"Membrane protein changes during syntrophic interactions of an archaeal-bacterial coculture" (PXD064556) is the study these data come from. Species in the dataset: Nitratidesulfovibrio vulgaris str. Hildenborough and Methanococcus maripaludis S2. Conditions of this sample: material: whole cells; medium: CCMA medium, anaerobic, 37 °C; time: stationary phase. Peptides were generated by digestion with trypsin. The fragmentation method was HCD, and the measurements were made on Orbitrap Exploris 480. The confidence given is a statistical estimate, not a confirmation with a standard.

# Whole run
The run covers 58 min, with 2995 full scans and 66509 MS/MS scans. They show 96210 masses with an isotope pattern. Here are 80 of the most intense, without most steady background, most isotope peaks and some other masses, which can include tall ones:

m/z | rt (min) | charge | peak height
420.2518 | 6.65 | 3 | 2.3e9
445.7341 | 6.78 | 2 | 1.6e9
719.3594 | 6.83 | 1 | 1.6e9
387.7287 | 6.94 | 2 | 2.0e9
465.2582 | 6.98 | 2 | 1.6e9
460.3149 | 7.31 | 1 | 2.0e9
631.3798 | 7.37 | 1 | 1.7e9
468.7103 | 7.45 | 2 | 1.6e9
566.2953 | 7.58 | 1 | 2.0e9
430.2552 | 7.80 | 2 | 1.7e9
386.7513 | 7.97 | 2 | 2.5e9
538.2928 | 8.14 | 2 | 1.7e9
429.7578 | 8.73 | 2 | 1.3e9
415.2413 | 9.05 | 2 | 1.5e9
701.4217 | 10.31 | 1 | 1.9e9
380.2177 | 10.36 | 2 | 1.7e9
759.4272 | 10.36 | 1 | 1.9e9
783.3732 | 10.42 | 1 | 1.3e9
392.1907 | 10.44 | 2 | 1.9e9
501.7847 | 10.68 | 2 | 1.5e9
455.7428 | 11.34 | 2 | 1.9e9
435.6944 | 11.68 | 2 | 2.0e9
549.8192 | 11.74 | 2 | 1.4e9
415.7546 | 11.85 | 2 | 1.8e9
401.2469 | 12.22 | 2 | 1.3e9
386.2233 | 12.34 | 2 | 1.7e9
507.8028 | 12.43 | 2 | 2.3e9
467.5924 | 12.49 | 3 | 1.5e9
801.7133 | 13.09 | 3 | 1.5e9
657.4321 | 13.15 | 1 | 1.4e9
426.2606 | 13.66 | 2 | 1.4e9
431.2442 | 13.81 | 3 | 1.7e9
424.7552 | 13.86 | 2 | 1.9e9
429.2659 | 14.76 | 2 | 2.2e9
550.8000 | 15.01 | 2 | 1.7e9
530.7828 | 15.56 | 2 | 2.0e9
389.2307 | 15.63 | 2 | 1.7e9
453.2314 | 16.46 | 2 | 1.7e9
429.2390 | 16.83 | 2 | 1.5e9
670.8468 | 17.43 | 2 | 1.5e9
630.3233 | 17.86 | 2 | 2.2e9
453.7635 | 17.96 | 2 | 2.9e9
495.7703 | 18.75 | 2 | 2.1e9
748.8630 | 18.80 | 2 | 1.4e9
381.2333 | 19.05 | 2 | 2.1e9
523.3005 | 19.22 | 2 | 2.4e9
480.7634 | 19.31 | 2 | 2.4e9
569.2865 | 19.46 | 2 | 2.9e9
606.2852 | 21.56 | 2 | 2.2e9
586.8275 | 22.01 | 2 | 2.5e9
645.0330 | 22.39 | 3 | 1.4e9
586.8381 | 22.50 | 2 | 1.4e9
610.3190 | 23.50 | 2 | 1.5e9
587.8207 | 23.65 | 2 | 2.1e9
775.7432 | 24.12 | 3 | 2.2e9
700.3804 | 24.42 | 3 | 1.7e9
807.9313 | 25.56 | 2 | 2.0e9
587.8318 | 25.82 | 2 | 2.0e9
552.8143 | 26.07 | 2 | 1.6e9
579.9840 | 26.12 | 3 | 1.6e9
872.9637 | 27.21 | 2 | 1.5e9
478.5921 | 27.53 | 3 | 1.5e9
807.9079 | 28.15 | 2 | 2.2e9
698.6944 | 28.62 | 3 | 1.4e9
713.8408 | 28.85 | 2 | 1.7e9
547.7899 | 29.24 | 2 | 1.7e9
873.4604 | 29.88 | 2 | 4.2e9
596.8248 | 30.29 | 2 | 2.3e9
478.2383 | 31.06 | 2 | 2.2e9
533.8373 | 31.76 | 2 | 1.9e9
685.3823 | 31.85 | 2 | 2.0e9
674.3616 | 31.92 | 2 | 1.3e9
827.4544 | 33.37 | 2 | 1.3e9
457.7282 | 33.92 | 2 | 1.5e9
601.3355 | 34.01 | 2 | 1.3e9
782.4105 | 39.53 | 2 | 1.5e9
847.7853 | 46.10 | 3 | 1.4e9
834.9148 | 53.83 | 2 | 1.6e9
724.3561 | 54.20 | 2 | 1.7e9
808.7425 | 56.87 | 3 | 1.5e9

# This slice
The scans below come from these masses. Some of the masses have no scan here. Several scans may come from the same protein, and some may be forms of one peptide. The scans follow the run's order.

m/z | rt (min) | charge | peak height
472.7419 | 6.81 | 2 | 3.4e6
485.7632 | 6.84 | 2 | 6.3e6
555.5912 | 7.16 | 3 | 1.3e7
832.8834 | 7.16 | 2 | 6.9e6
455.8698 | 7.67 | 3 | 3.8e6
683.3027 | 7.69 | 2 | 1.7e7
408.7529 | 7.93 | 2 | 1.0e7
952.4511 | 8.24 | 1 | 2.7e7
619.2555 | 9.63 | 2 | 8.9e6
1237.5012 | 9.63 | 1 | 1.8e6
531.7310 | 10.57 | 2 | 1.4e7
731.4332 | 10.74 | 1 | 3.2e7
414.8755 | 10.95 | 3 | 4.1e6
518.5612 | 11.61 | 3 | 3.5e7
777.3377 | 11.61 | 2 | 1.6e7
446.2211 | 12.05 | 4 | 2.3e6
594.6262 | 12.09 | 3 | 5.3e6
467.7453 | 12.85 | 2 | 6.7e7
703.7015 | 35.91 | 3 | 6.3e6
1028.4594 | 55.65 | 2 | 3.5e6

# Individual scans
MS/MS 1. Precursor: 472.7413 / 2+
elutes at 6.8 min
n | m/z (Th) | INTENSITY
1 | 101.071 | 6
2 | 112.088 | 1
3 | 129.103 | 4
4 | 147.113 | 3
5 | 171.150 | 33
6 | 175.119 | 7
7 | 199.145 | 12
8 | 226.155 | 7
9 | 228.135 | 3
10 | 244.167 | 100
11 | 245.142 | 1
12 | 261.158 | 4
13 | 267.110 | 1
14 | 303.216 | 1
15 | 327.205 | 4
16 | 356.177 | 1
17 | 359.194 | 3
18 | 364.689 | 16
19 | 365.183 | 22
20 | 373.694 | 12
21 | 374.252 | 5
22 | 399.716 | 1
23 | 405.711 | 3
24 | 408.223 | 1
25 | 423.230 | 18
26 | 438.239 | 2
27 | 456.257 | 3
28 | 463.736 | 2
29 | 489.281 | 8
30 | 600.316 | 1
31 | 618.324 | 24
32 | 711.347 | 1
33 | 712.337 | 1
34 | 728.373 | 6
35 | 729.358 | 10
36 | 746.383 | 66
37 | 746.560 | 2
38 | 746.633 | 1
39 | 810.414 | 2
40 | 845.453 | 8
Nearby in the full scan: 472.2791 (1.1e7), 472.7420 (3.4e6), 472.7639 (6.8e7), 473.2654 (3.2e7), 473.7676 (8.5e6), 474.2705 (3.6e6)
Likeliest peptide: none found
Part of the spectrum fits: VVQEDAKR (2+), giving 175.119 y1, 199.145 b2, 303.216 y2, 327.205 b3, 374.252 y3, 489.281 y4, 618.324 y5, 746.383 y6, 845.453 y7

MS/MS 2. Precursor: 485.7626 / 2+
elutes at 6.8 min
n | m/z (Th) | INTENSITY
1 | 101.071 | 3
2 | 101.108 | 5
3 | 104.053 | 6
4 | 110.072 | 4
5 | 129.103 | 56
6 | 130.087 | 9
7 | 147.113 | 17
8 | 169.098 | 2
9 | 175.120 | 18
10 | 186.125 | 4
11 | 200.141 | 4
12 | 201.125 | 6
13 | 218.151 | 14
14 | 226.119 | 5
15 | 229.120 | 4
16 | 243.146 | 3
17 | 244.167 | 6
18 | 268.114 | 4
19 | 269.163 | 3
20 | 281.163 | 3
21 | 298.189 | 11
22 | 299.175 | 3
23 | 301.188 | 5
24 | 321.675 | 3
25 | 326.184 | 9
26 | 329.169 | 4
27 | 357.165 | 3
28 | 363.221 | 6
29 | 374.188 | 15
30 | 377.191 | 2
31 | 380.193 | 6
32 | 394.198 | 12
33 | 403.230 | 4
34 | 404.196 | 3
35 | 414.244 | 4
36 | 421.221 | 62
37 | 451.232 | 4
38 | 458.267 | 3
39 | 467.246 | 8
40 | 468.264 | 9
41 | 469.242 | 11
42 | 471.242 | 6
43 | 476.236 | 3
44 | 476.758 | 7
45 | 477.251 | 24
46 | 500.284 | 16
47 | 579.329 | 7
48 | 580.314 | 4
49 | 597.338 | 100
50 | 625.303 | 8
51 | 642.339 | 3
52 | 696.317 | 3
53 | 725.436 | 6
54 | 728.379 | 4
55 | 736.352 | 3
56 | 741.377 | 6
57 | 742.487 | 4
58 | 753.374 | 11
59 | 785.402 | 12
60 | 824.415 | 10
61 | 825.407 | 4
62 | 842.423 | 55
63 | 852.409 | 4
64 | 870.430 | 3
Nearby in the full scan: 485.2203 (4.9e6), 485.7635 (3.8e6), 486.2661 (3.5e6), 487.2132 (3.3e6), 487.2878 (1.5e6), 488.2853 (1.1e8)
Likeliest peptide: KGGMPPGQAK 99%
Fragment assignments: 147.113 y1, 218.151 y2, 403.230 y4, 500.284 y5, 597.338 y6, 299.175 y6++, 728.379 y7, 785.402 y8, 842.423 y9, 186.125 b2, 243.146 b3, 374.188 b4, 471.242 b5, 753.374 b8, 377.191 b8++, 824.415 b9, 129.103 y1-H2O, 130.087 y1-NH3, 200.141 y2-H2O, 201.125 y2-NH3, 580.314 y6-NH3, 169.098 b2-NH3, 226.119 b3-NH3, 357.165 b4-NH3, 736.352 b8-NH3, 404.196 b9-NH3++, 101.108 a1, 476.758 prec-H2O++, 477.251 prec-NH3++, 380.193 internal-PPGQ, 451.232 internal-PPGQA, 101.071 immonium Q, 104.053 immonium M

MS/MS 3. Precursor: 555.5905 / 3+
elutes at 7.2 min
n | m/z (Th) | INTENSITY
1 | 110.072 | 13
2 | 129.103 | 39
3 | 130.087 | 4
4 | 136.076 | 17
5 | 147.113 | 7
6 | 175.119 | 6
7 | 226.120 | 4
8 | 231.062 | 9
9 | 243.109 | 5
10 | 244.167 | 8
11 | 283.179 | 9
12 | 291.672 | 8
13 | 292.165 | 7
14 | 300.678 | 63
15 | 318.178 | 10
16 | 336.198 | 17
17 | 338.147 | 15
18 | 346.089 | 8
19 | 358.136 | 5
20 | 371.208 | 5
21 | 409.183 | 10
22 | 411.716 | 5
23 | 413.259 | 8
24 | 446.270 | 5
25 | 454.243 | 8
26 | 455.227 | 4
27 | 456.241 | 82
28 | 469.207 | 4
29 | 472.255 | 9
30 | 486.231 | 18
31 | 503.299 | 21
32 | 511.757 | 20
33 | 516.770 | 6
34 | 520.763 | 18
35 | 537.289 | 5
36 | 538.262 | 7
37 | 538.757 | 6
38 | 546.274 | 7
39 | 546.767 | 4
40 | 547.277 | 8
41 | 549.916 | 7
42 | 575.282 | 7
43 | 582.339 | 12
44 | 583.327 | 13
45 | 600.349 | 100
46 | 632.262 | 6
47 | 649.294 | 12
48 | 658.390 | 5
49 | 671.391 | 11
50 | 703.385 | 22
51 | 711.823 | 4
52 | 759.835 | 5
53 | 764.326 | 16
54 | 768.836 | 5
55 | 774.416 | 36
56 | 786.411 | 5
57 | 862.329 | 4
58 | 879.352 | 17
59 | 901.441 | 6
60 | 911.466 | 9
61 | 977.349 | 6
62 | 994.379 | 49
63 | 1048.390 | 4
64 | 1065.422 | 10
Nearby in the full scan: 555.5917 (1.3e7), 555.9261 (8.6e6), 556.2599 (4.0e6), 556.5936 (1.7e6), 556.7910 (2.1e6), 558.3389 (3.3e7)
Likeliest peptide: KNQDYDDDAPGKGNK 99%
Fragment assignments: 147.113 y1, 318.178 y3, 446.270 y4, 503.299 y5, 600.349 y6, 300.678 y6++, 671.391 y7, 336.198 y7++, 786.411 y8, 901.441 y9, 711.823 y13++, 768.836 y14++, 371.208 b3, 486.231 b4, 649.294 b5, 764.326 b6, 879.352 b7, 994.379 b8, 1065.422 b9, 759.835 b14++, 129.103 y1-H2O, 130.087 y1-NH3, 583.327 y6-NH3, 292.165 y6-NH3++, 226.120 b2-NH3, 469.207 b4-NH3, 632.262 b5-NH3, 862.329 b7-NH3, 977.349 b8-NH3, 1048.390 b9-NH3, 549.916 prec-NH3+++, 231.062 internal-DD, 243.109 internal-NQ, 283.179 internal-PGK, 346.089 internal-DDD, 358.136 internal-NQD, 454.243 internal-PGKGN, 136.076 immonium Y

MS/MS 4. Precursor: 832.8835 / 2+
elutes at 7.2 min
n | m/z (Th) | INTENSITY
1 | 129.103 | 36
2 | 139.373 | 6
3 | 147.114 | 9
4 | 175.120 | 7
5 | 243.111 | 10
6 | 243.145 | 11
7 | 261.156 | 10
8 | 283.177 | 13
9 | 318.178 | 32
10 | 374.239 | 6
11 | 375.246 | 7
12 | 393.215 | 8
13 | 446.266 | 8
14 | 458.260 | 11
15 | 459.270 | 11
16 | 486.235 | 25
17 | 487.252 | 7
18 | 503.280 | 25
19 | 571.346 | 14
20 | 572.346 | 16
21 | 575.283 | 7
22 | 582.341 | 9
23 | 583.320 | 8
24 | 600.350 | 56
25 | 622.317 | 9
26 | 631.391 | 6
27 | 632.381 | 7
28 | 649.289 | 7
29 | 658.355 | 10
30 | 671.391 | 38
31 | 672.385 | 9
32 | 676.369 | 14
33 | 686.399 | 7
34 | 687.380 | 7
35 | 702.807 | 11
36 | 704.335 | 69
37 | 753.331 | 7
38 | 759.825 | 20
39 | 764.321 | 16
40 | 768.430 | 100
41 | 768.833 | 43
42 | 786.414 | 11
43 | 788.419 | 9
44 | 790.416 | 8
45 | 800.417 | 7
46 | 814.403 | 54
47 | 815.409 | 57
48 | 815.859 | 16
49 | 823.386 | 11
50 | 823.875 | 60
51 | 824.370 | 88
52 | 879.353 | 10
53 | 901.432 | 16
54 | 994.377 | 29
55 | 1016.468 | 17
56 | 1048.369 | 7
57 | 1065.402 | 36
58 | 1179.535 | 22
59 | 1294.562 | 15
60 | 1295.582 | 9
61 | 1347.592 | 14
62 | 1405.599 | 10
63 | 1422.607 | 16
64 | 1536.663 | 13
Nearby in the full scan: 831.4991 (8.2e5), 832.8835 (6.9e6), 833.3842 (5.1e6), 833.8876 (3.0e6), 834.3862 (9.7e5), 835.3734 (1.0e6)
The same neutral mass as scan 3, in a different charge state and at about the same time. The peaks in common include scan 3's y1, y3, y4, y6, y7, y8, y9 and y14++.
Likeliest peptide: KNQDYDDDAPGKGNK 99%
Fragment assignments: 147.114 y1, 261.156 y2, 318.178 y3, 446.266 y4, 600.350 y6, 671.391 y7, 786.414 y8, 901.432 y9, 1016.468 y10, 1179.535 y11, 1294.562 y12, 1422.607 y13, 1536.663 y14, 768.833 y14++, 243.145 b2, 486.235 b4, 649.289 b5, 764.321 b6, 879.353 b7, 994.377 b8, 1065.402 b9, 1347.592 b12, 702.807 b13++, 759.825 b14++, 129.103 y1-H2O, 583.320 y6-NH3, 1405.599 y13-NH3, 1048.369 b9-NH3, 823.875 prec-H2O++, 824.370 prec-NH3++, 243.111 internal-NQ, 283.177 internal-PGK

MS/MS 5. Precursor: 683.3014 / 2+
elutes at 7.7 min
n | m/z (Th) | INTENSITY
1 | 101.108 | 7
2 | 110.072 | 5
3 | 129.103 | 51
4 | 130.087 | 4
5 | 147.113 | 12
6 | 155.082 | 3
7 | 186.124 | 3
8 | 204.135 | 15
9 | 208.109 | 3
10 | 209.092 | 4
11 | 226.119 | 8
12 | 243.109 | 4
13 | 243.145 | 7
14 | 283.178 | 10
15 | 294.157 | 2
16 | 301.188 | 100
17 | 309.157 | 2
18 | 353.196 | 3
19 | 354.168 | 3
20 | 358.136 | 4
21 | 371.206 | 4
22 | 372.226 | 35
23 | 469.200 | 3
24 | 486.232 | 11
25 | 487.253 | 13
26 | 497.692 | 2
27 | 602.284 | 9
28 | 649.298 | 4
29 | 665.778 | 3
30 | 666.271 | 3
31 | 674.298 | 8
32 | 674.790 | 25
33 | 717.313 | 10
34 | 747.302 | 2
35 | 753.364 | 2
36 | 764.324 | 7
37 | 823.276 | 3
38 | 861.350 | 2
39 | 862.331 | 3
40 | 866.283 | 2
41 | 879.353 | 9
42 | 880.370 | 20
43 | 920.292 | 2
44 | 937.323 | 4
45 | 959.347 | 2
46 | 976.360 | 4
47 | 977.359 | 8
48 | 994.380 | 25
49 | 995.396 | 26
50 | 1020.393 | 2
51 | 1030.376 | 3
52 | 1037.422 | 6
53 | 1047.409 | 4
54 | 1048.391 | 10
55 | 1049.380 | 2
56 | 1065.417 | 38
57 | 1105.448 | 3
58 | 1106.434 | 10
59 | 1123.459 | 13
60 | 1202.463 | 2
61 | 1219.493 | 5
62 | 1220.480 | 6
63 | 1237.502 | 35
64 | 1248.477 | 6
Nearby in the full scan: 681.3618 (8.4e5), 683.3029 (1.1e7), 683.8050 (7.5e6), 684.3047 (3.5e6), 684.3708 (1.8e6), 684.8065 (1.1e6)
Against scan 3, the neutral mass is about 299.16 Da lighter. Recurring here: scan 3's b3, b4, b5, b6, b7, b8, b9 and y1. Shifted by that mass: scan 3's y5 to 204.135 (y2 here), y6 to 301.188 (y3 here), y7 to 372.226 (y4 here), y8 to 487.253 (y5 here), y9 to 602.284 (y6 here).
Likeliest peptide: KNQDYDDDAPGK 99%
Fragment assignments: 147.113 y1, 204.135 y2, 301.188 y3, 372.226 y4, 487.253 y5, 602.284 y6, 717.313 y7, 880.370 y8, 995.396 y9, 1123.459 y10, 1237.502 y11, 243.145 b2, 371.206 b3, 486.232 b4, 649.298 b5, 764.324 b6, 879.353 b7, 994.380 b8, 497.692 b8++, 1065.417 b9, 1219.493 b11, 129.103 y1-H2O, 130.087 y1-NH3, 186.124 y2-H2O, 283.178 y3-H2O, 1105.448 y10-H2O, 1106.434 y10-NH3, 1220.480 y11-NH3, 226.119 b2-NH3, 353.196 b3-H2O, 747.302 b6-NH3, 862.331 b7-NH3, 976.360 b8-H2O, 977.359 b8-NH3, 1047.409 b9-H2O, 1048.391 b9-NH3, 1202.463 b11-NH3, 101.108 a1, 1037.422 a9, 674.298 prec-H2O++, 674.790 prec-NH3++, 155.082 internal-PG, 243.109 internal-NQ, 358.136 internal-NQD

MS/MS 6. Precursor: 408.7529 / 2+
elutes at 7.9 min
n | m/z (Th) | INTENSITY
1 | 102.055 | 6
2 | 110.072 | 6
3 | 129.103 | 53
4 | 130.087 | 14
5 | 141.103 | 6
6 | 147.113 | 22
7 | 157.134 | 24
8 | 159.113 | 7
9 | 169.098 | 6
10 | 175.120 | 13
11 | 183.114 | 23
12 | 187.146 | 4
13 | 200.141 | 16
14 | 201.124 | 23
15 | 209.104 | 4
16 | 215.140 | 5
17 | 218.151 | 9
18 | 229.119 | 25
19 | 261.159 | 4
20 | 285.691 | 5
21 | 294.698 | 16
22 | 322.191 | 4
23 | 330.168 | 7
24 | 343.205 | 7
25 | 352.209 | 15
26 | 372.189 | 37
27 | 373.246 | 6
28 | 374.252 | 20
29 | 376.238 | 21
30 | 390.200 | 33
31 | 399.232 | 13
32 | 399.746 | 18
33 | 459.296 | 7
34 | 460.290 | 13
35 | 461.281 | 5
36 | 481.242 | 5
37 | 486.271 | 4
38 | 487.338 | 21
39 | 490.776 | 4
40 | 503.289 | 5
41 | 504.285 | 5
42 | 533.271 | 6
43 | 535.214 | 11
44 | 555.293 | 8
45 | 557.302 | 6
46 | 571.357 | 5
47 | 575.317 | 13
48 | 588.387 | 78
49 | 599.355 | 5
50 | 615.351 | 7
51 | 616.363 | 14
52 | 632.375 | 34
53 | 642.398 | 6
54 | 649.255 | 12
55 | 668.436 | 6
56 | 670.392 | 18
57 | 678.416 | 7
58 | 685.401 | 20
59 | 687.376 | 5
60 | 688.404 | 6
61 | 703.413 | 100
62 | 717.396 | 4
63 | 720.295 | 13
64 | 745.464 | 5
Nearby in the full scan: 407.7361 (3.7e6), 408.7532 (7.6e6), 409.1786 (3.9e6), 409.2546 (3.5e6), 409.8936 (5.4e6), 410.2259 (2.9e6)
Likeliest peptide: IDTLARK 90% or IDTLRAK 10%
These differ by one swap of neighbours.
Fragment assignments for the leading candidate: 147.113 y1, 374.252 y3, 487.338 y4, 588.387 y5, 294.698 y5++, 703.413 y6, 352.209 y6++, 229.119 b2, 330.168 b3, 670.392 b6, 129.103 y1-H2O, 130.087 y1-NH3, 571.357 y5-NH3, 285.691 y5-H2O++, 685.401 y6-H2O, 343.205 y6-H2O++, 201.124 a2, 642.398 a6, 399.746 prec-H2O++, 187.146 internal-TL-CO, 215.140 internal-TL

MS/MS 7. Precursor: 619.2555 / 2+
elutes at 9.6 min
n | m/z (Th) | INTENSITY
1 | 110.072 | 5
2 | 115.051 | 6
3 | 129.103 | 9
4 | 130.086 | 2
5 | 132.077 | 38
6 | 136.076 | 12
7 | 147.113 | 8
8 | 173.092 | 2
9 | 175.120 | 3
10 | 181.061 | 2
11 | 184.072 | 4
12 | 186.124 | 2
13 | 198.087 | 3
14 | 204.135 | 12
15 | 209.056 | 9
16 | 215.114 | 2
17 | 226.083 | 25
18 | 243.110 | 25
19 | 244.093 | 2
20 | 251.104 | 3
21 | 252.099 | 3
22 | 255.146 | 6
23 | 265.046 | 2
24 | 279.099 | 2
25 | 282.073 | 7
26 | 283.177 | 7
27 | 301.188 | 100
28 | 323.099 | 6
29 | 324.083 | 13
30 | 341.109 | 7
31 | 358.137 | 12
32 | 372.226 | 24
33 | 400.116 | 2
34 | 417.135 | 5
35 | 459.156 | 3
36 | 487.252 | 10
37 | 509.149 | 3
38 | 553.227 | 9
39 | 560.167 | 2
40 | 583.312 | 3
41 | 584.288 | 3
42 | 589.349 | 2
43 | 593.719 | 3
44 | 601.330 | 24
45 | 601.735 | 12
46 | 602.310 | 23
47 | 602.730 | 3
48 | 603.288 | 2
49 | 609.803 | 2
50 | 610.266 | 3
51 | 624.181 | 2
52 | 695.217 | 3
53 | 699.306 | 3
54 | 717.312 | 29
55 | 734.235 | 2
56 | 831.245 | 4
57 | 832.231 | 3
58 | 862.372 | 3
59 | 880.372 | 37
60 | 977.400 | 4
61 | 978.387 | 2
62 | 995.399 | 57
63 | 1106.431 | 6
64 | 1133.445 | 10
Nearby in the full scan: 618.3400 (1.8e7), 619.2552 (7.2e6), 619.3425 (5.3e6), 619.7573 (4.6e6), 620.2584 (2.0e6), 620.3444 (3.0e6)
Against scan 5, the neutral mass is about 128.09 Da lighter. Shared peaks include that scan's y1, y2, y3, y4, y5, y7, y8 and y9. Moved by the same mass: scan 5's b3 to 243.110 (b2 here), b4 to 358.137 (b3 here).
Likeliest peptide: NQDYDDDAPGK 99%
Fragment assignments: 147.113 y1, 204.135 y2, 301.188 y3, 372.226 y4, 487.252 y5, 717.312 y7, 880.372 y8, 995.399 y9, 243.110 b2, 358.137 b3, 129.103 y1-H2O, 130.086 y1-NH3, 186.124 y2-H2O, 283.177 y3-H2O, 1106.431 y10-NH3, 553.227 y10-H2O++, 226.083 b2-NH3, 341.109 b3-NH3, 734.235 b6-NH3, 215.114 a2, 244.093 internal-QD, 251.104 internal-DY-CO, 279.099 internal-DY, 509.149 internal-DYDD, 136.076 immonium Y

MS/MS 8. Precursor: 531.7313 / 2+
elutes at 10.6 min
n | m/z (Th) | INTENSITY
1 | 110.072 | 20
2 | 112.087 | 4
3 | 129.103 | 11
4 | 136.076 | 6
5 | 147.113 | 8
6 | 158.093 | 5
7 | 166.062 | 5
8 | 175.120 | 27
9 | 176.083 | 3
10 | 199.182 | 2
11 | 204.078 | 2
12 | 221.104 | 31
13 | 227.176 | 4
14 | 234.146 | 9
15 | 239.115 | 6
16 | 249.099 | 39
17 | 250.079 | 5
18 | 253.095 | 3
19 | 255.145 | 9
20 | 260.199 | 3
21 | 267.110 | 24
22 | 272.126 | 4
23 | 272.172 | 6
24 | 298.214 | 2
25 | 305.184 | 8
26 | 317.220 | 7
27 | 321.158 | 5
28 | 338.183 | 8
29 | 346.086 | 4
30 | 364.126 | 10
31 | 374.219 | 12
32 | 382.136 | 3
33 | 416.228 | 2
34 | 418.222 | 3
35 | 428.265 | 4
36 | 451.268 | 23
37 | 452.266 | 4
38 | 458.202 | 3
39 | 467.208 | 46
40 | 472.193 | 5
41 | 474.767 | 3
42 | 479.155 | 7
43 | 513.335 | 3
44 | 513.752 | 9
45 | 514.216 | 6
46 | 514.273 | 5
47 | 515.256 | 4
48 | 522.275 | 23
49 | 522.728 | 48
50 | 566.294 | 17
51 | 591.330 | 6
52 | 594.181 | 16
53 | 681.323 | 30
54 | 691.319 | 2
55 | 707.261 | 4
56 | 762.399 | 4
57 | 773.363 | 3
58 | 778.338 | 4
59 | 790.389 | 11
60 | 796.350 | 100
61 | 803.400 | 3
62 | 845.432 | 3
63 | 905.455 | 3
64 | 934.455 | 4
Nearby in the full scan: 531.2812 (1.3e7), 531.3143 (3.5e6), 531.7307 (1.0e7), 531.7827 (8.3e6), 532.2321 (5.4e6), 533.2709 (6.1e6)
Likeliest peptide: EHDDDLYR 99%
Fragment assignments: 175.120 y1, 338.183 y2, 451.268 y3, 566.294 y4, 681.323 y5, 796.350 y6, 467.208 y7++, 267.110 b2, 382.136 b3, 158.093 y1-NH3, 321.158 y2-NH3, 778.338 y6-H2O, 458.202 y7-H2O++, 249.099 b2-H2O, 364.126 b3-H2O, 479.155 b4-H2O, 594.181 b5-H2O, 707.261 b6-H2O, 239.115 a2, 522.728 prec-H2O++, 253.095 internal-HD, 346.086 internal-DDD, 110.072 immonium H, 112.087 immonium R-NH3, 136.076 immonium Y
Probable second peptide in the scan: QADRYGVPR (2+), giving 272.172 y2, 428.265 y4, 591.330 y5, 691.319 b6, 790.389 b7

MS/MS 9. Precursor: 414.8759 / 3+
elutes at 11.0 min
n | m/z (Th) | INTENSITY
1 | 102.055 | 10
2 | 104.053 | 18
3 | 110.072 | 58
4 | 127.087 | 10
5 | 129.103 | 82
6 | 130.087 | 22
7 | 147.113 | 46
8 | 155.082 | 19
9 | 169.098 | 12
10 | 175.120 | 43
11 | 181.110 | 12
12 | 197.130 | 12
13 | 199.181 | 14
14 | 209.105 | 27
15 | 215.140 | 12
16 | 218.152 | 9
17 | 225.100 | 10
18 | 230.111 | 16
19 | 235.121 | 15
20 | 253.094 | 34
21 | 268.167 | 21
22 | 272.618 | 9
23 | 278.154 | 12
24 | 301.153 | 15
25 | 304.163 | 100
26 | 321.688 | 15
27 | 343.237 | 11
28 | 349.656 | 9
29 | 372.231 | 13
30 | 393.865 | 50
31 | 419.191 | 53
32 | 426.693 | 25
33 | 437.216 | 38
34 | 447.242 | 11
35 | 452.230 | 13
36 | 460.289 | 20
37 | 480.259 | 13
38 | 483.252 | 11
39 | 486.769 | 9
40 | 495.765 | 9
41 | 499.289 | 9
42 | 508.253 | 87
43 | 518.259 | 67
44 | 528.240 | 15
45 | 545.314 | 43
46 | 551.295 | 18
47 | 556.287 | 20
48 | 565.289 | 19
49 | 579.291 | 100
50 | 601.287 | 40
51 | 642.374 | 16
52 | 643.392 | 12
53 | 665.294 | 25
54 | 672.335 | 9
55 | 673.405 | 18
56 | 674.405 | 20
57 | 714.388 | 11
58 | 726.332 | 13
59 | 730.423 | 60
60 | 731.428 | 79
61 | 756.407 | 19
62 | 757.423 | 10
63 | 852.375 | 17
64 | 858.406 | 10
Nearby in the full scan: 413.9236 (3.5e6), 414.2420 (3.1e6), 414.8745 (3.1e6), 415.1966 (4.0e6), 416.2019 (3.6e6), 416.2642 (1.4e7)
Likeliest peptide: DHPHGGPPGLMK 99%
Fragment assignments: 147.113 y1, 278.154 y2, 545.314 y5, 642.374 y6, 321.688 y6++, 756.407 y8, 447.242 y9++, 495.765 y10++, 253.094 b2, 272.618 b5++, 349.656 b7++, 852.375 b9, 426.693 b9++, 129.103 y1-H2O, 130.087 y1-NH3, 225.100 a2, 268.167 internal-PGL, 104.053 immonium M, 110.072 immonium H

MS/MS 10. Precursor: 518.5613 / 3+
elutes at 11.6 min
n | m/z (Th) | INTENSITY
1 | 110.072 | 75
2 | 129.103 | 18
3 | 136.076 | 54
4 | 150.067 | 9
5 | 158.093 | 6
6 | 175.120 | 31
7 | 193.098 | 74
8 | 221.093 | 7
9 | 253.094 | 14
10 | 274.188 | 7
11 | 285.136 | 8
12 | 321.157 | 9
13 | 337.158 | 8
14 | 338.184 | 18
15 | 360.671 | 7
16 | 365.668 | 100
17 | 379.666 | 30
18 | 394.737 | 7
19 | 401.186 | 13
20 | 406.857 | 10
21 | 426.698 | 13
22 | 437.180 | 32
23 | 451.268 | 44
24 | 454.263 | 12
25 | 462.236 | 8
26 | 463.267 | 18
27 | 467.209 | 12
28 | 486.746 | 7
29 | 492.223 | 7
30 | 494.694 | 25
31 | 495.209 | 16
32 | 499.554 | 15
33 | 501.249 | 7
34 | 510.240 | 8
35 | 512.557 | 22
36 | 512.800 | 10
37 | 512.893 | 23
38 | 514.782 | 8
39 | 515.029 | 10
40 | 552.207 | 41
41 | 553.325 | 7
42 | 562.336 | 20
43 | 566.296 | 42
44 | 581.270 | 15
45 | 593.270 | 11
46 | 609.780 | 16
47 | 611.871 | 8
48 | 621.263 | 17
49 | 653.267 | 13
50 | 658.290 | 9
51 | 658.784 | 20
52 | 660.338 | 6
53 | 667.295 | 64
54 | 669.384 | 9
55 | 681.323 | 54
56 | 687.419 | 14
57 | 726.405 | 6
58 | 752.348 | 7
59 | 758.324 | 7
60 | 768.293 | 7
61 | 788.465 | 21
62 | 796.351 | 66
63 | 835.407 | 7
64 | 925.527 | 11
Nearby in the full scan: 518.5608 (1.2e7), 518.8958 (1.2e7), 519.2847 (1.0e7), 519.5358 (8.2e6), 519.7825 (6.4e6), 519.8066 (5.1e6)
Relative to scan 8, the neutral mass is about 491.21 Da heavier. Shared peaks include scan 8's y1, y2, y3, y4, y5, y6 and y7++. Moved by the same mass: that scan's b2 to 758.324 (b6 here).
Likeliest peptide: GYDREHDDDLYR 99%
Fragment assignments: 175.120 y1, 338.184 y2, 451.268 y3, 566.296 y4, 681.323 y5, 796.351 y6, 467.209 y7++, 609.780 y9++, 406.857 y9+++, 667.295 y10++, 499.554 y11+++, 221.093 b2, 492.223 b4, 621.263 b5, 758.324 b6, 379.666 b6++, 437.180 b7++, 494.694 b8++, 552.207 b9++, 158.093 y1-NH3, 321.157 y2-NH3, 658.290 y10-H2O++, 658.784 y10-NH3++, 193.098 a2, 593.270 a5, 512.557 prec-H2O+++, 253.094 internal-HD, 110.072 immonium H, 136.076 immonium Y, 512.893 prec-H2O+++ isotope

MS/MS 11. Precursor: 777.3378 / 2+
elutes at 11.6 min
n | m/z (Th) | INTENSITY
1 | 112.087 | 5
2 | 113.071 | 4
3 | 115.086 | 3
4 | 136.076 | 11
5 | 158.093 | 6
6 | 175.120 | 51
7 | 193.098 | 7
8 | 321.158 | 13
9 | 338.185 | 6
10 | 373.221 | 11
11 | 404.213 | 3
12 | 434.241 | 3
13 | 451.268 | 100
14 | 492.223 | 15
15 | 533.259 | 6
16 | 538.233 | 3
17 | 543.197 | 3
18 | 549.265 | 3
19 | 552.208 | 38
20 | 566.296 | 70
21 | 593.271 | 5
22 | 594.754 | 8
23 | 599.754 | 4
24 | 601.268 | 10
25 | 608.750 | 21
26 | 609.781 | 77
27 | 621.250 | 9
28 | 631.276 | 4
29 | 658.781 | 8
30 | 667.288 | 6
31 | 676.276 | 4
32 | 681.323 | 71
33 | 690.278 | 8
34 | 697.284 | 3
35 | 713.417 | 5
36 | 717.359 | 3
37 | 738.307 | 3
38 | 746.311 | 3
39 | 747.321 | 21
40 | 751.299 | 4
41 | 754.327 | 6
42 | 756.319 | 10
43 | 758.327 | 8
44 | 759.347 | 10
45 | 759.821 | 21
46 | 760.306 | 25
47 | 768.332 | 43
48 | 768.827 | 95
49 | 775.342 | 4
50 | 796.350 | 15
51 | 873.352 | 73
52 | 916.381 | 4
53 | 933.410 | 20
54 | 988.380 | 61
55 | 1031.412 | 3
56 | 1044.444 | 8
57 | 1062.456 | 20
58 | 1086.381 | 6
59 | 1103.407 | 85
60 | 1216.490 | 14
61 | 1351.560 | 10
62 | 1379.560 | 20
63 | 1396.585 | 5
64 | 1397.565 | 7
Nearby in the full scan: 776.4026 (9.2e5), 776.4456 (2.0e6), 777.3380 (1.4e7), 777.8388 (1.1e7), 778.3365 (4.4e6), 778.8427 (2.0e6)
Same neutral mass as scan 10, at another charge and at about the same time. Shared peaks include scan 10's y1, y2, y3, y4, y5, y6, y9++ and y10++.
Likeliest peptide: GYDREHDDDLYR 99%
Fragment assignments: 175.120 y1, 338.185 y2, 451.268 y3, 566.296 y4, 681.323 y5, 796.350 y6, 933.410 y7, 1062.456 y8, 609.781 y9++, 667.288 y10++, 492.223 b4, 758.327 b6, 873.352 b7, 988.380 b8, 1103.407 b9, 552.208 b9++, 1216.490 b10, 608.750 b10++, 1379.560 b11, 690.278 b11++, 158.093 y1-NH3, 321.158 y2-NH3, 434.241 y3-NH3, 549.265 y4-NH3, 916.381 y7-NH3, 1044.444 y8-H2O, 601.268 y9-NH3++, 658.781 y10-NH3++, 1086.381 b9-NH3, 543.197 b9-H2O++, 193.098 a2, 1351.560 a11, 768.332 prec-H2O++, 768.827 prec-NH3++, 112.087 immonium R-NH3, 136.076 immonium Y

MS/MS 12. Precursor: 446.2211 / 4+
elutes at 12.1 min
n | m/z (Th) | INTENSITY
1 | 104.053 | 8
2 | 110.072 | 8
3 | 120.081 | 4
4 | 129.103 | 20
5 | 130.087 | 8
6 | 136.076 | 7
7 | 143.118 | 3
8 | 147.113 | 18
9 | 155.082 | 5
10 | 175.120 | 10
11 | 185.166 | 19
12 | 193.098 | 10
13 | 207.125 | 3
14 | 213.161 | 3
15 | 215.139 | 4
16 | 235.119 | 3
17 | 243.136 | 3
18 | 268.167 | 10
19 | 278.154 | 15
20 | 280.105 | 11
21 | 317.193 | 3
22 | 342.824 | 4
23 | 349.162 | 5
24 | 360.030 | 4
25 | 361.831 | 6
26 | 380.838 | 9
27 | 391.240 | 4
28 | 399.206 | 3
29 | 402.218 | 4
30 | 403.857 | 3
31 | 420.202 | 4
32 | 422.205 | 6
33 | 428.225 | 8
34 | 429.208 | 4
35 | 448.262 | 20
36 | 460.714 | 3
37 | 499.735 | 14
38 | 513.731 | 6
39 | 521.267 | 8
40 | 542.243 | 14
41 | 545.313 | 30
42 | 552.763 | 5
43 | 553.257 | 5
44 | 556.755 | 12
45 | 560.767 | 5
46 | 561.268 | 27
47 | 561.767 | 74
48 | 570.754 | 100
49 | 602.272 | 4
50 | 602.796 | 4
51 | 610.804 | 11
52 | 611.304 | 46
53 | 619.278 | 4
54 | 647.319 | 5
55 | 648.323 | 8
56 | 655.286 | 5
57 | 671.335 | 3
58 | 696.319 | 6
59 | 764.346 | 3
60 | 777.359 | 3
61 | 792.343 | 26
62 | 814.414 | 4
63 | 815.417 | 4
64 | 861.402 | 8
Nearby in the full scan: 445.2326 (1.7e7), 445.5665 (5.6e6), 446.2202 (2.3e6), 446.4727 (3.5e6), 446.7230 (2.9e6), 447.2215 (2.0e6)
Relative to scan 9, this peptide measures about 539.25 Da heavier. Shared peaks include scan 9's y1, y2 and y5. Moved by the same mass, divided by the ion's charge: that scan's b2 to 792.343 (b6 here), b5++ to 542.243 (b9++ here), b7++ to 619.278 (b11++ here), b9++ to 696.319 (b13++ here).
Likeliest peptide: GYYRDHPHGGPPGLMK 99%
Fragment assignments: 147.113 y1, 278.154 y2, 391.240 y3, 448.262 y4, 545.313 y5, 521.267 y14+++, 655.286 b5, 792.343 b6, 513.731 b8++, 342.824 b8+++, 542.243 b9++, 361.831 b9+++, 570.754 b10++, 380.838 b10+++, 619.278 b11++, 696.319 b13++, 129.103 y1-H2O, 130.087 y1-NH3, 193.098 a2, 764.346 a6, 155.082 internal-GP, 207.125 internal-HP-CO, 235.119 internal-HP, 268.167 internal-PGL, 349.162 internal-PHGG, 399.206 internal-PGLM, 104.053 immonium M, 110.072 immonium H, 136.076 immonium Y

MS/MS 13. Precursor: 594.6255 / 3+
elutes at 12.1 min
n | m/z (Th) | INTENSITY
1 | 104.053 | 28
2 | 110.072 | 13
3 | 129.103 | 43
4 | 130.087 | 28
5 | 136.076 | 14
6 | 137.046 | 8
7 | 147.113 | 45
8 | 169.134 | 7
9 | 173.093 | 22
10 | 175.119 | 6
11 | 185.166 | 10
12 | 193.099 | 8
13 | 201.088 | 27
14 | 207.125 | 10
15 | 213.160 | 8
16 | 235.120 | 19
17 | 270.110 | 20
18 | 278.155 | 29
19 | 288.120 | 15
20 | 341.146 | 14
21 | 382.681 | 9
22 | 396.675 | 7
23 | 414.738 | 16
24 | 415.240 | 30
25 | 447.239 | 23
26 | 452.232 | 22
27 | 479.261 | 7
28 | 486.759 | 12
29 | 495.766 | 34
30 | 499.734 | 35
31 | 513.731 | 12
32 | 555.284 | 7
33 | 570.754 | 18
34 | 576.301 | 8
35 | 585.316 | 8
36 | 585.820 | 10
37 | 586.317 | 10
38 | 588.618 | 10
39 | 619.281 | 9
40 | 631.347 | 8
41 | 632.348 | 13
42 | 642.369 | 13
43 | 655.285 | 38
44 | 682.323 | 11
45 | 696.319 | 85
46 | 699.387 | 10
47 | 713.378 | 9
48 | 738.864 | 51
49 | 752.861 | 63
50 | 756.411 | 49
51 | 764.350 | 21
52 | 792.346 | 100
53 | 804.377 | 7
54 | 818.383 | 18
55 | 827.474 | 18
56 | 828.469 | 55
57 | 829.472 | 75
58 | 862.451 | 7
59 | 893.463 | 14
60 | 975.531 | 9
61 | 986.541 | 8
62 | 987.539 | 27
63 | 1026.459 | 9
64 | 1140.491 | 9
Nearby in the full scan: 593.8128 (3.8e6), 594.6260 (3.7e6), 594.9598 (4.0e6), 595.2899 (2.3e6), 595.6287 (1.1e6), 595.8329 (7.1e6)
The same neutral mass as scan 12, in a different charge state and at about the same time. The peaks in common include that scan's b5, b6, b8++, b10++, b11++, b13++, y1 and y2.
Likeliest peptide: GYYRDHPHGGPPGLMK 99%
Fragment assignments: 147.113 y1, 278.155 y2, 642.369 y6, 699.387 y7, 756.411 y8, 893.463 y9, 447.239 y9++, 495.766 y10++, 655.285 b5, 792.346 b6, 396.675 b6++, 1026.459 b8, 513.731 b8++, 570.754 b10++, 619.281 b11++, 696.319 b13++, 752.861 b14++, 818.383 b15++, 129.103 y1-H2O, 130.087 y1-NH3, 193.099 a2, 764.350 a6, 588.618 prec-H2O+++, 207.125 internal-HP-CO, 235.120 internal-HP, 104.053 immonium M, 110.072 immonium H, 136.076 immonium Y

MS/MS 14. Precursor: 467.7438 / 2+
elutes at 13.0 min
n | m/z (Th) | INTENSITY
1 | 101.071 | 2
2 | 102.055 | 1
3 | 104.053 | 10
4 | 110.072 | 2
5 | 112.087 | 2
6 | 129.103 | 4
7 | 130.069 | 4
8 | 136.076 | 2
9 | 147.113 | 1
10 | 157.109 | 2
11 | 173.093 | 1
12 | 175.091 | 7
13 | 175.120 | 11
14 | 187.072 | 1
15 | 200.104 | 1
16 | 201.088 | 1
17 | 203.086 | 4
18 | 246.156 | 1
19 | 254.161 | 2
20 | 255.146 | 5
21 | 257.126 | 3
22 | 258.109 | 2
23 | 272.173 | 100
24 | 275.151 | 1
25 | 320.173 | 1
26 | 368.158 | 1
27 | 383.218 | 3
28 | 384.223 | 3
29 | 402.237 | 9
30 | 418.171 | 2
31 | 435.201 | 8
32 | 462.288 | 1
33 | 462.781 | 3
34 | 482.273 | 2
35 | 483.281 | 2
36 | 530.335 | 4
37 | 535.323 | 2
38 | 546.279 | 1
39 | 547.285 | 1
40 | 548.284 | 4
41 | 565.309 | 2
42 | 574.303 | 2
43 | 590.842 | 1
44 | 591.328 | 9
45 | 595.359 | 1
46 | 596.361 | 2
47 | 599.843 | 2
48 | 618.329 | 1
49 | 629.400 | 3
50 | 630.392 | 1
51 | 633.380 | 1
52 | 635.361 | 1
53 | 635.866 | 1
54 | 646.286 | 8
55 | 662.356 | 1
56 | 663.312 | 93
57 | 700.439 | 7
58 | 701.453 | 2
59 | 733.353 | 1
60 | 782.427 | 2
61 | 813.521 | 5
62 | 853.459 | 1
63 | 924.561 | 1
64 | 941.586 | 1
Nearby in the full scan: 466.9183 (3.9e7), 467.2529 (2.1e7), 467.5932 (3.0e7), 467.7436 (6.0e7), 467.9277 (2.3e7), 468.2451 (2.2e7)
Likeliest peptide: RYDLDPR 99%
Fragment assignments: 175.120 y1, 272.173 y2, 320.173 b2, 435.201 b3, 548.284 b4, 663.312 b5, 157.109 y1-H2O, 254.161 y2-H2O, 255.146 y2-NH3, 482.273 y4-H2O, 418.171 b3-NH3, 646.286 b5-NH3, 112.087 immonium R-NH3, 136.076 immonium Y
Probable second peptide in the scan: MAEGAQLAVKPSAK (3+), giving 147.113 y1, 203.086 b2, 402.237 y4, 530.335 y5, 629.400 y6, 700.439 y7, 813.521 y8, 941.586 y9

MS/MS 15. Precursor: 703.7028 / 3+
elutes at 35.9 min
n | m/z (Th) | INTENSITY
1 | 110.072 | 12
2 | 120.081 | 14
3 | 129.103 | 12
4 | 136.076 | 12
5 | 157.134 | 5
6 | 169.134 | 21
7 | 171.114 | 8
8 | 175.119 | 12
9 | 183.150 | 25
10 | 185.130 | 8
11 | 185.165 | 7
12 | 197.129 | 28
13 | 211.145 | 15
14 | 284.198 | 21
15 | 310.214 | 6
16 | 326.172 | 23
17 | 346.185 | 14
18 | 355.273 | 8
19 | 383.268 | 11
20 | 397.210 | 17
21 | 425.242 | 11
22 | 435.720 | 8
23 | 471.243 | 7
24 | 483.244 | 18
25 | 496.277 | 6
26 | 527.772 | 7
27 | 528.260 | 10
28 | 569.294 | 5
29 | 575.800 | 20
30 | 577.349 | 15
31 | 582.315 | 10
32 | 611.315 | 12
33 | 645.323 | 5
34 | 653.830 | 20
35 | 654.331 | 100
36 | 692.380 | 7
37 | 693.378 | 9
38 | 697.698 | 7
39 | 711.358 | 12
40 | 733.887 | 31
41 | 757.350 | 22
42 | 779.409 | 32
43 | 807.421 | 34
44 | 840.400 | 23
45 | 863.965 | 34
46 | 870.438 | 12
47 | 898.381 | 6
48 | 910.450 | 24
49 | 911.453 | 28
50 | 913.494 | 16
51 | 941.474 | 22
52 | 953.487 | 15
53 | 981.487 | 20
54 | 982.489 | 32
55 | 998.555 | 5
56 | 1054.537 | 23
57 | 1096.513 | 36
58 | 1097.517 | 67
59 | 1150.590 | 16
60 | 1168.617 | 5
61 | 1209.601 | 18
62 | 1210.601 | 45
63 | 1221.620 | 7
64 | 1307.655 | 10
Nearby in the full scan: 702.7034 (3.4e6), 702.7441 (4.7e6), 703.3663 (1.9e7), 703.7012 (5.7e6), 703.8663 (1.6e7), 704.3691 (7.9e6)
Likeliest peptide: GRDVEAEIALTLEEVHGGGR via the M+1 peak 90%
Fragment assignments: 175.119 y1, 346.185 y4, 483.244 y5, 582.315 y6, 711.358 y7, 840.400 y8, 953.487 y9, 757.350 b7, 870.438 b8, 435.720 b8++, 941.474 b9, 471.243 b9++, 1150.590 y11-NH3, 575.800 y11-NH3++, 1221.620 y12-NH3, 611.315 y12-NH3++, 569.294 b11-H2O++, 697.698 prec-NH3+++, 110.072 immonium H
Probable second peptide in the scan: VPLDAMSDFALAR (2+), giving 197.129 b2, 310.214 b3, 425.242 b4, 496.277 b5, 577.349 y5, 692.380 y6, 779.409 y7, 910.450 y8, 981.487 y9, 1096.513 y10, 1209.601 y11

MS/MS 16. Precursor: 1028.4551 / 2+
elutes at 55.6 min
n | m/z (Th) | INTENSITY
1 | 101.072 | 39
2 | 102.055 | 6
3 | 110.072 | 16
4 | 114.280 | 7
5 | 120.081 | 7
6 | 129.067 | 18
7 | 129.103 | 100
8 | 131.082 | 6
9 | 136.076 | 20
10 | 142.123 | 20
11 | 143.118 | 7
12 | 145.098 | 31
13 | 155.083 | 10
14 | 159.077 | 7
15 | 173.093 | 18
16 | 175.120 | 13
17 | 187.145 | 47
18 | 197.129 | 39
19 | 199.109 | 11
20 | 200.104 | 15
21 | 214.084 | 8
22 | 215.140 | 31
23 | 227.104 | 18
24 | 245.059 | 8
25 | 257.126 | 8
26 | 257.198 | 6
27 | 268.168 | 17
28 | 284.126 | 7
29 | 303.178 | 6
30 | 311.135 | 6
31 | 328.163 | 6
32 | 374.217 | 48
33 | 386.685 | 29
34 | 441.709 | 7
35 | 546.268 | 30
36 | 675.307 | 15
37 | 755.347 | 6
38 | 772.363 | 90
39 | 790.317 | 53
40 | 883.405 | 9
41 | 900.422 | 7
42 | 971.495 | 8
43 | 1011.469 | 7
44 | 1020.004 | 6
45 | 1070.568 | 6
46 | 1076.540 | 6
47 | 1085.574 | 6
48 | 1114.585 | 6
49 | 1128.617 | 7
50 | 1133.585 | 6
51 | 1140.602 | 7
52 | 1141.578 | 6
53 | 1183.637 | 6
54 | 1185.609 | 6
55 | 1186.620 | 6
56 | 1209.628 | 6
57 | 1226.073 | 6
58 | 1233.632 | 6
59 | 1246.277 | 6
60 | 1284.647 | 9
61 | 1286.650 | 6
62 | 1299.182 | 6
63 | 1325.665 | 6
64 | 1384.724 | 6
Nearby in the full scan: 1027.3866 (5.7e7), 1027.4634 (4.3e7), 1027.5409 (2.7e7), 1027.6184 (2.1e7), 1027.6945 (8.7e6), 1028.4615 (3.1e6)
Likeliest peptide: unidentified

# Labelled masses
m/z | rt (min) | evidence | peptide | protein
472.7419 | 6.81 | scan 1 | not assigned | -
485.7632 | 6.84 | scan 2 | KGGMPPGQAK | Uncharacterized protein (Q726J0)
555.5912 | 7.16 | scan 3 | KNQDYDDDAPGKGNK | Uncharacterized protein (Q726J0)
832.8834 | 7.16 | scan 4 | KNQDYDDDAPGKGNK | Uncharacterized protein (Q726J0)
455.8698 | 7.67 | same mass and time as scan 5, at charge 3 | KNQDYDDDAPGK | Uncharacterized protein (Q726J0)
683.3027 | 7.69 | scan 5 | KNQDYDDDAPGK | Uncharacterized protein (Q726J0)
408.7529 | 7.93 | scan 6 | IDTLARK | Uncharacterized protein (Q726J0)
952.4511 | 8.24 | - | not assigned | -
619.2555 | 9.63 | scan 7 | NQDYDDDAPGK | Uncharacterized protein (Q726J0)
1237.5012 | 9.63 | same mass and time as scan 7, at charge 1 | NQDYDDDAPGK | Uncharacterized protein (Q726J0)
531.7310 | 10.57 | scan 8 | EHDDDLYR | Uncharacterized protein (Q726J0)
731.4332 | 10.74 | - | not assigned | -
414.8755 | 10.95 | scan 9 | DHPHGGPPGLMK | Uncharacterized protein (Q726J0)
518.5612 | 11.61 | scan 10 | GYDREHDDDLYR | Uncharacterized protein (Q726J0)
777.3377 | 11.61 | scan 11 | GYDREHDDDLYR | Uncharacterized protein (Q726J0)
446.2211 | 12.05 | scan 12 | GYYRDHPHGGPPGLMK | Uncharacterized protein (Q726J0)
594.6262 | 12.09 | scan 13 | GYYRDHPHGGPPGLMK | Uncharacterized protein (Q726J0)
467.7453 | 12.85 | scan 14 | RYDLDPR | Uncharacterized protein (Q726J0)
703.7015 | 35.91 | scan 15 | GRDVEAEIALTLEEVHGGGR via the M+1 peak | -
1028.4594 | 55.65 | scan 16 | not assigned | -

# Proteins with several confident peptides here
- Scans 2, 3, 4, 5, 6, 7, 8, 9, 10, 11, 12, 13 and 14: 10 peptides of Uncharacterized protein (DVU_3117, Q726J0, Nitratidesulfovibrio vulgaris). These scans cover residues 88-94, 118-124 and 135-187 of its 194 residues.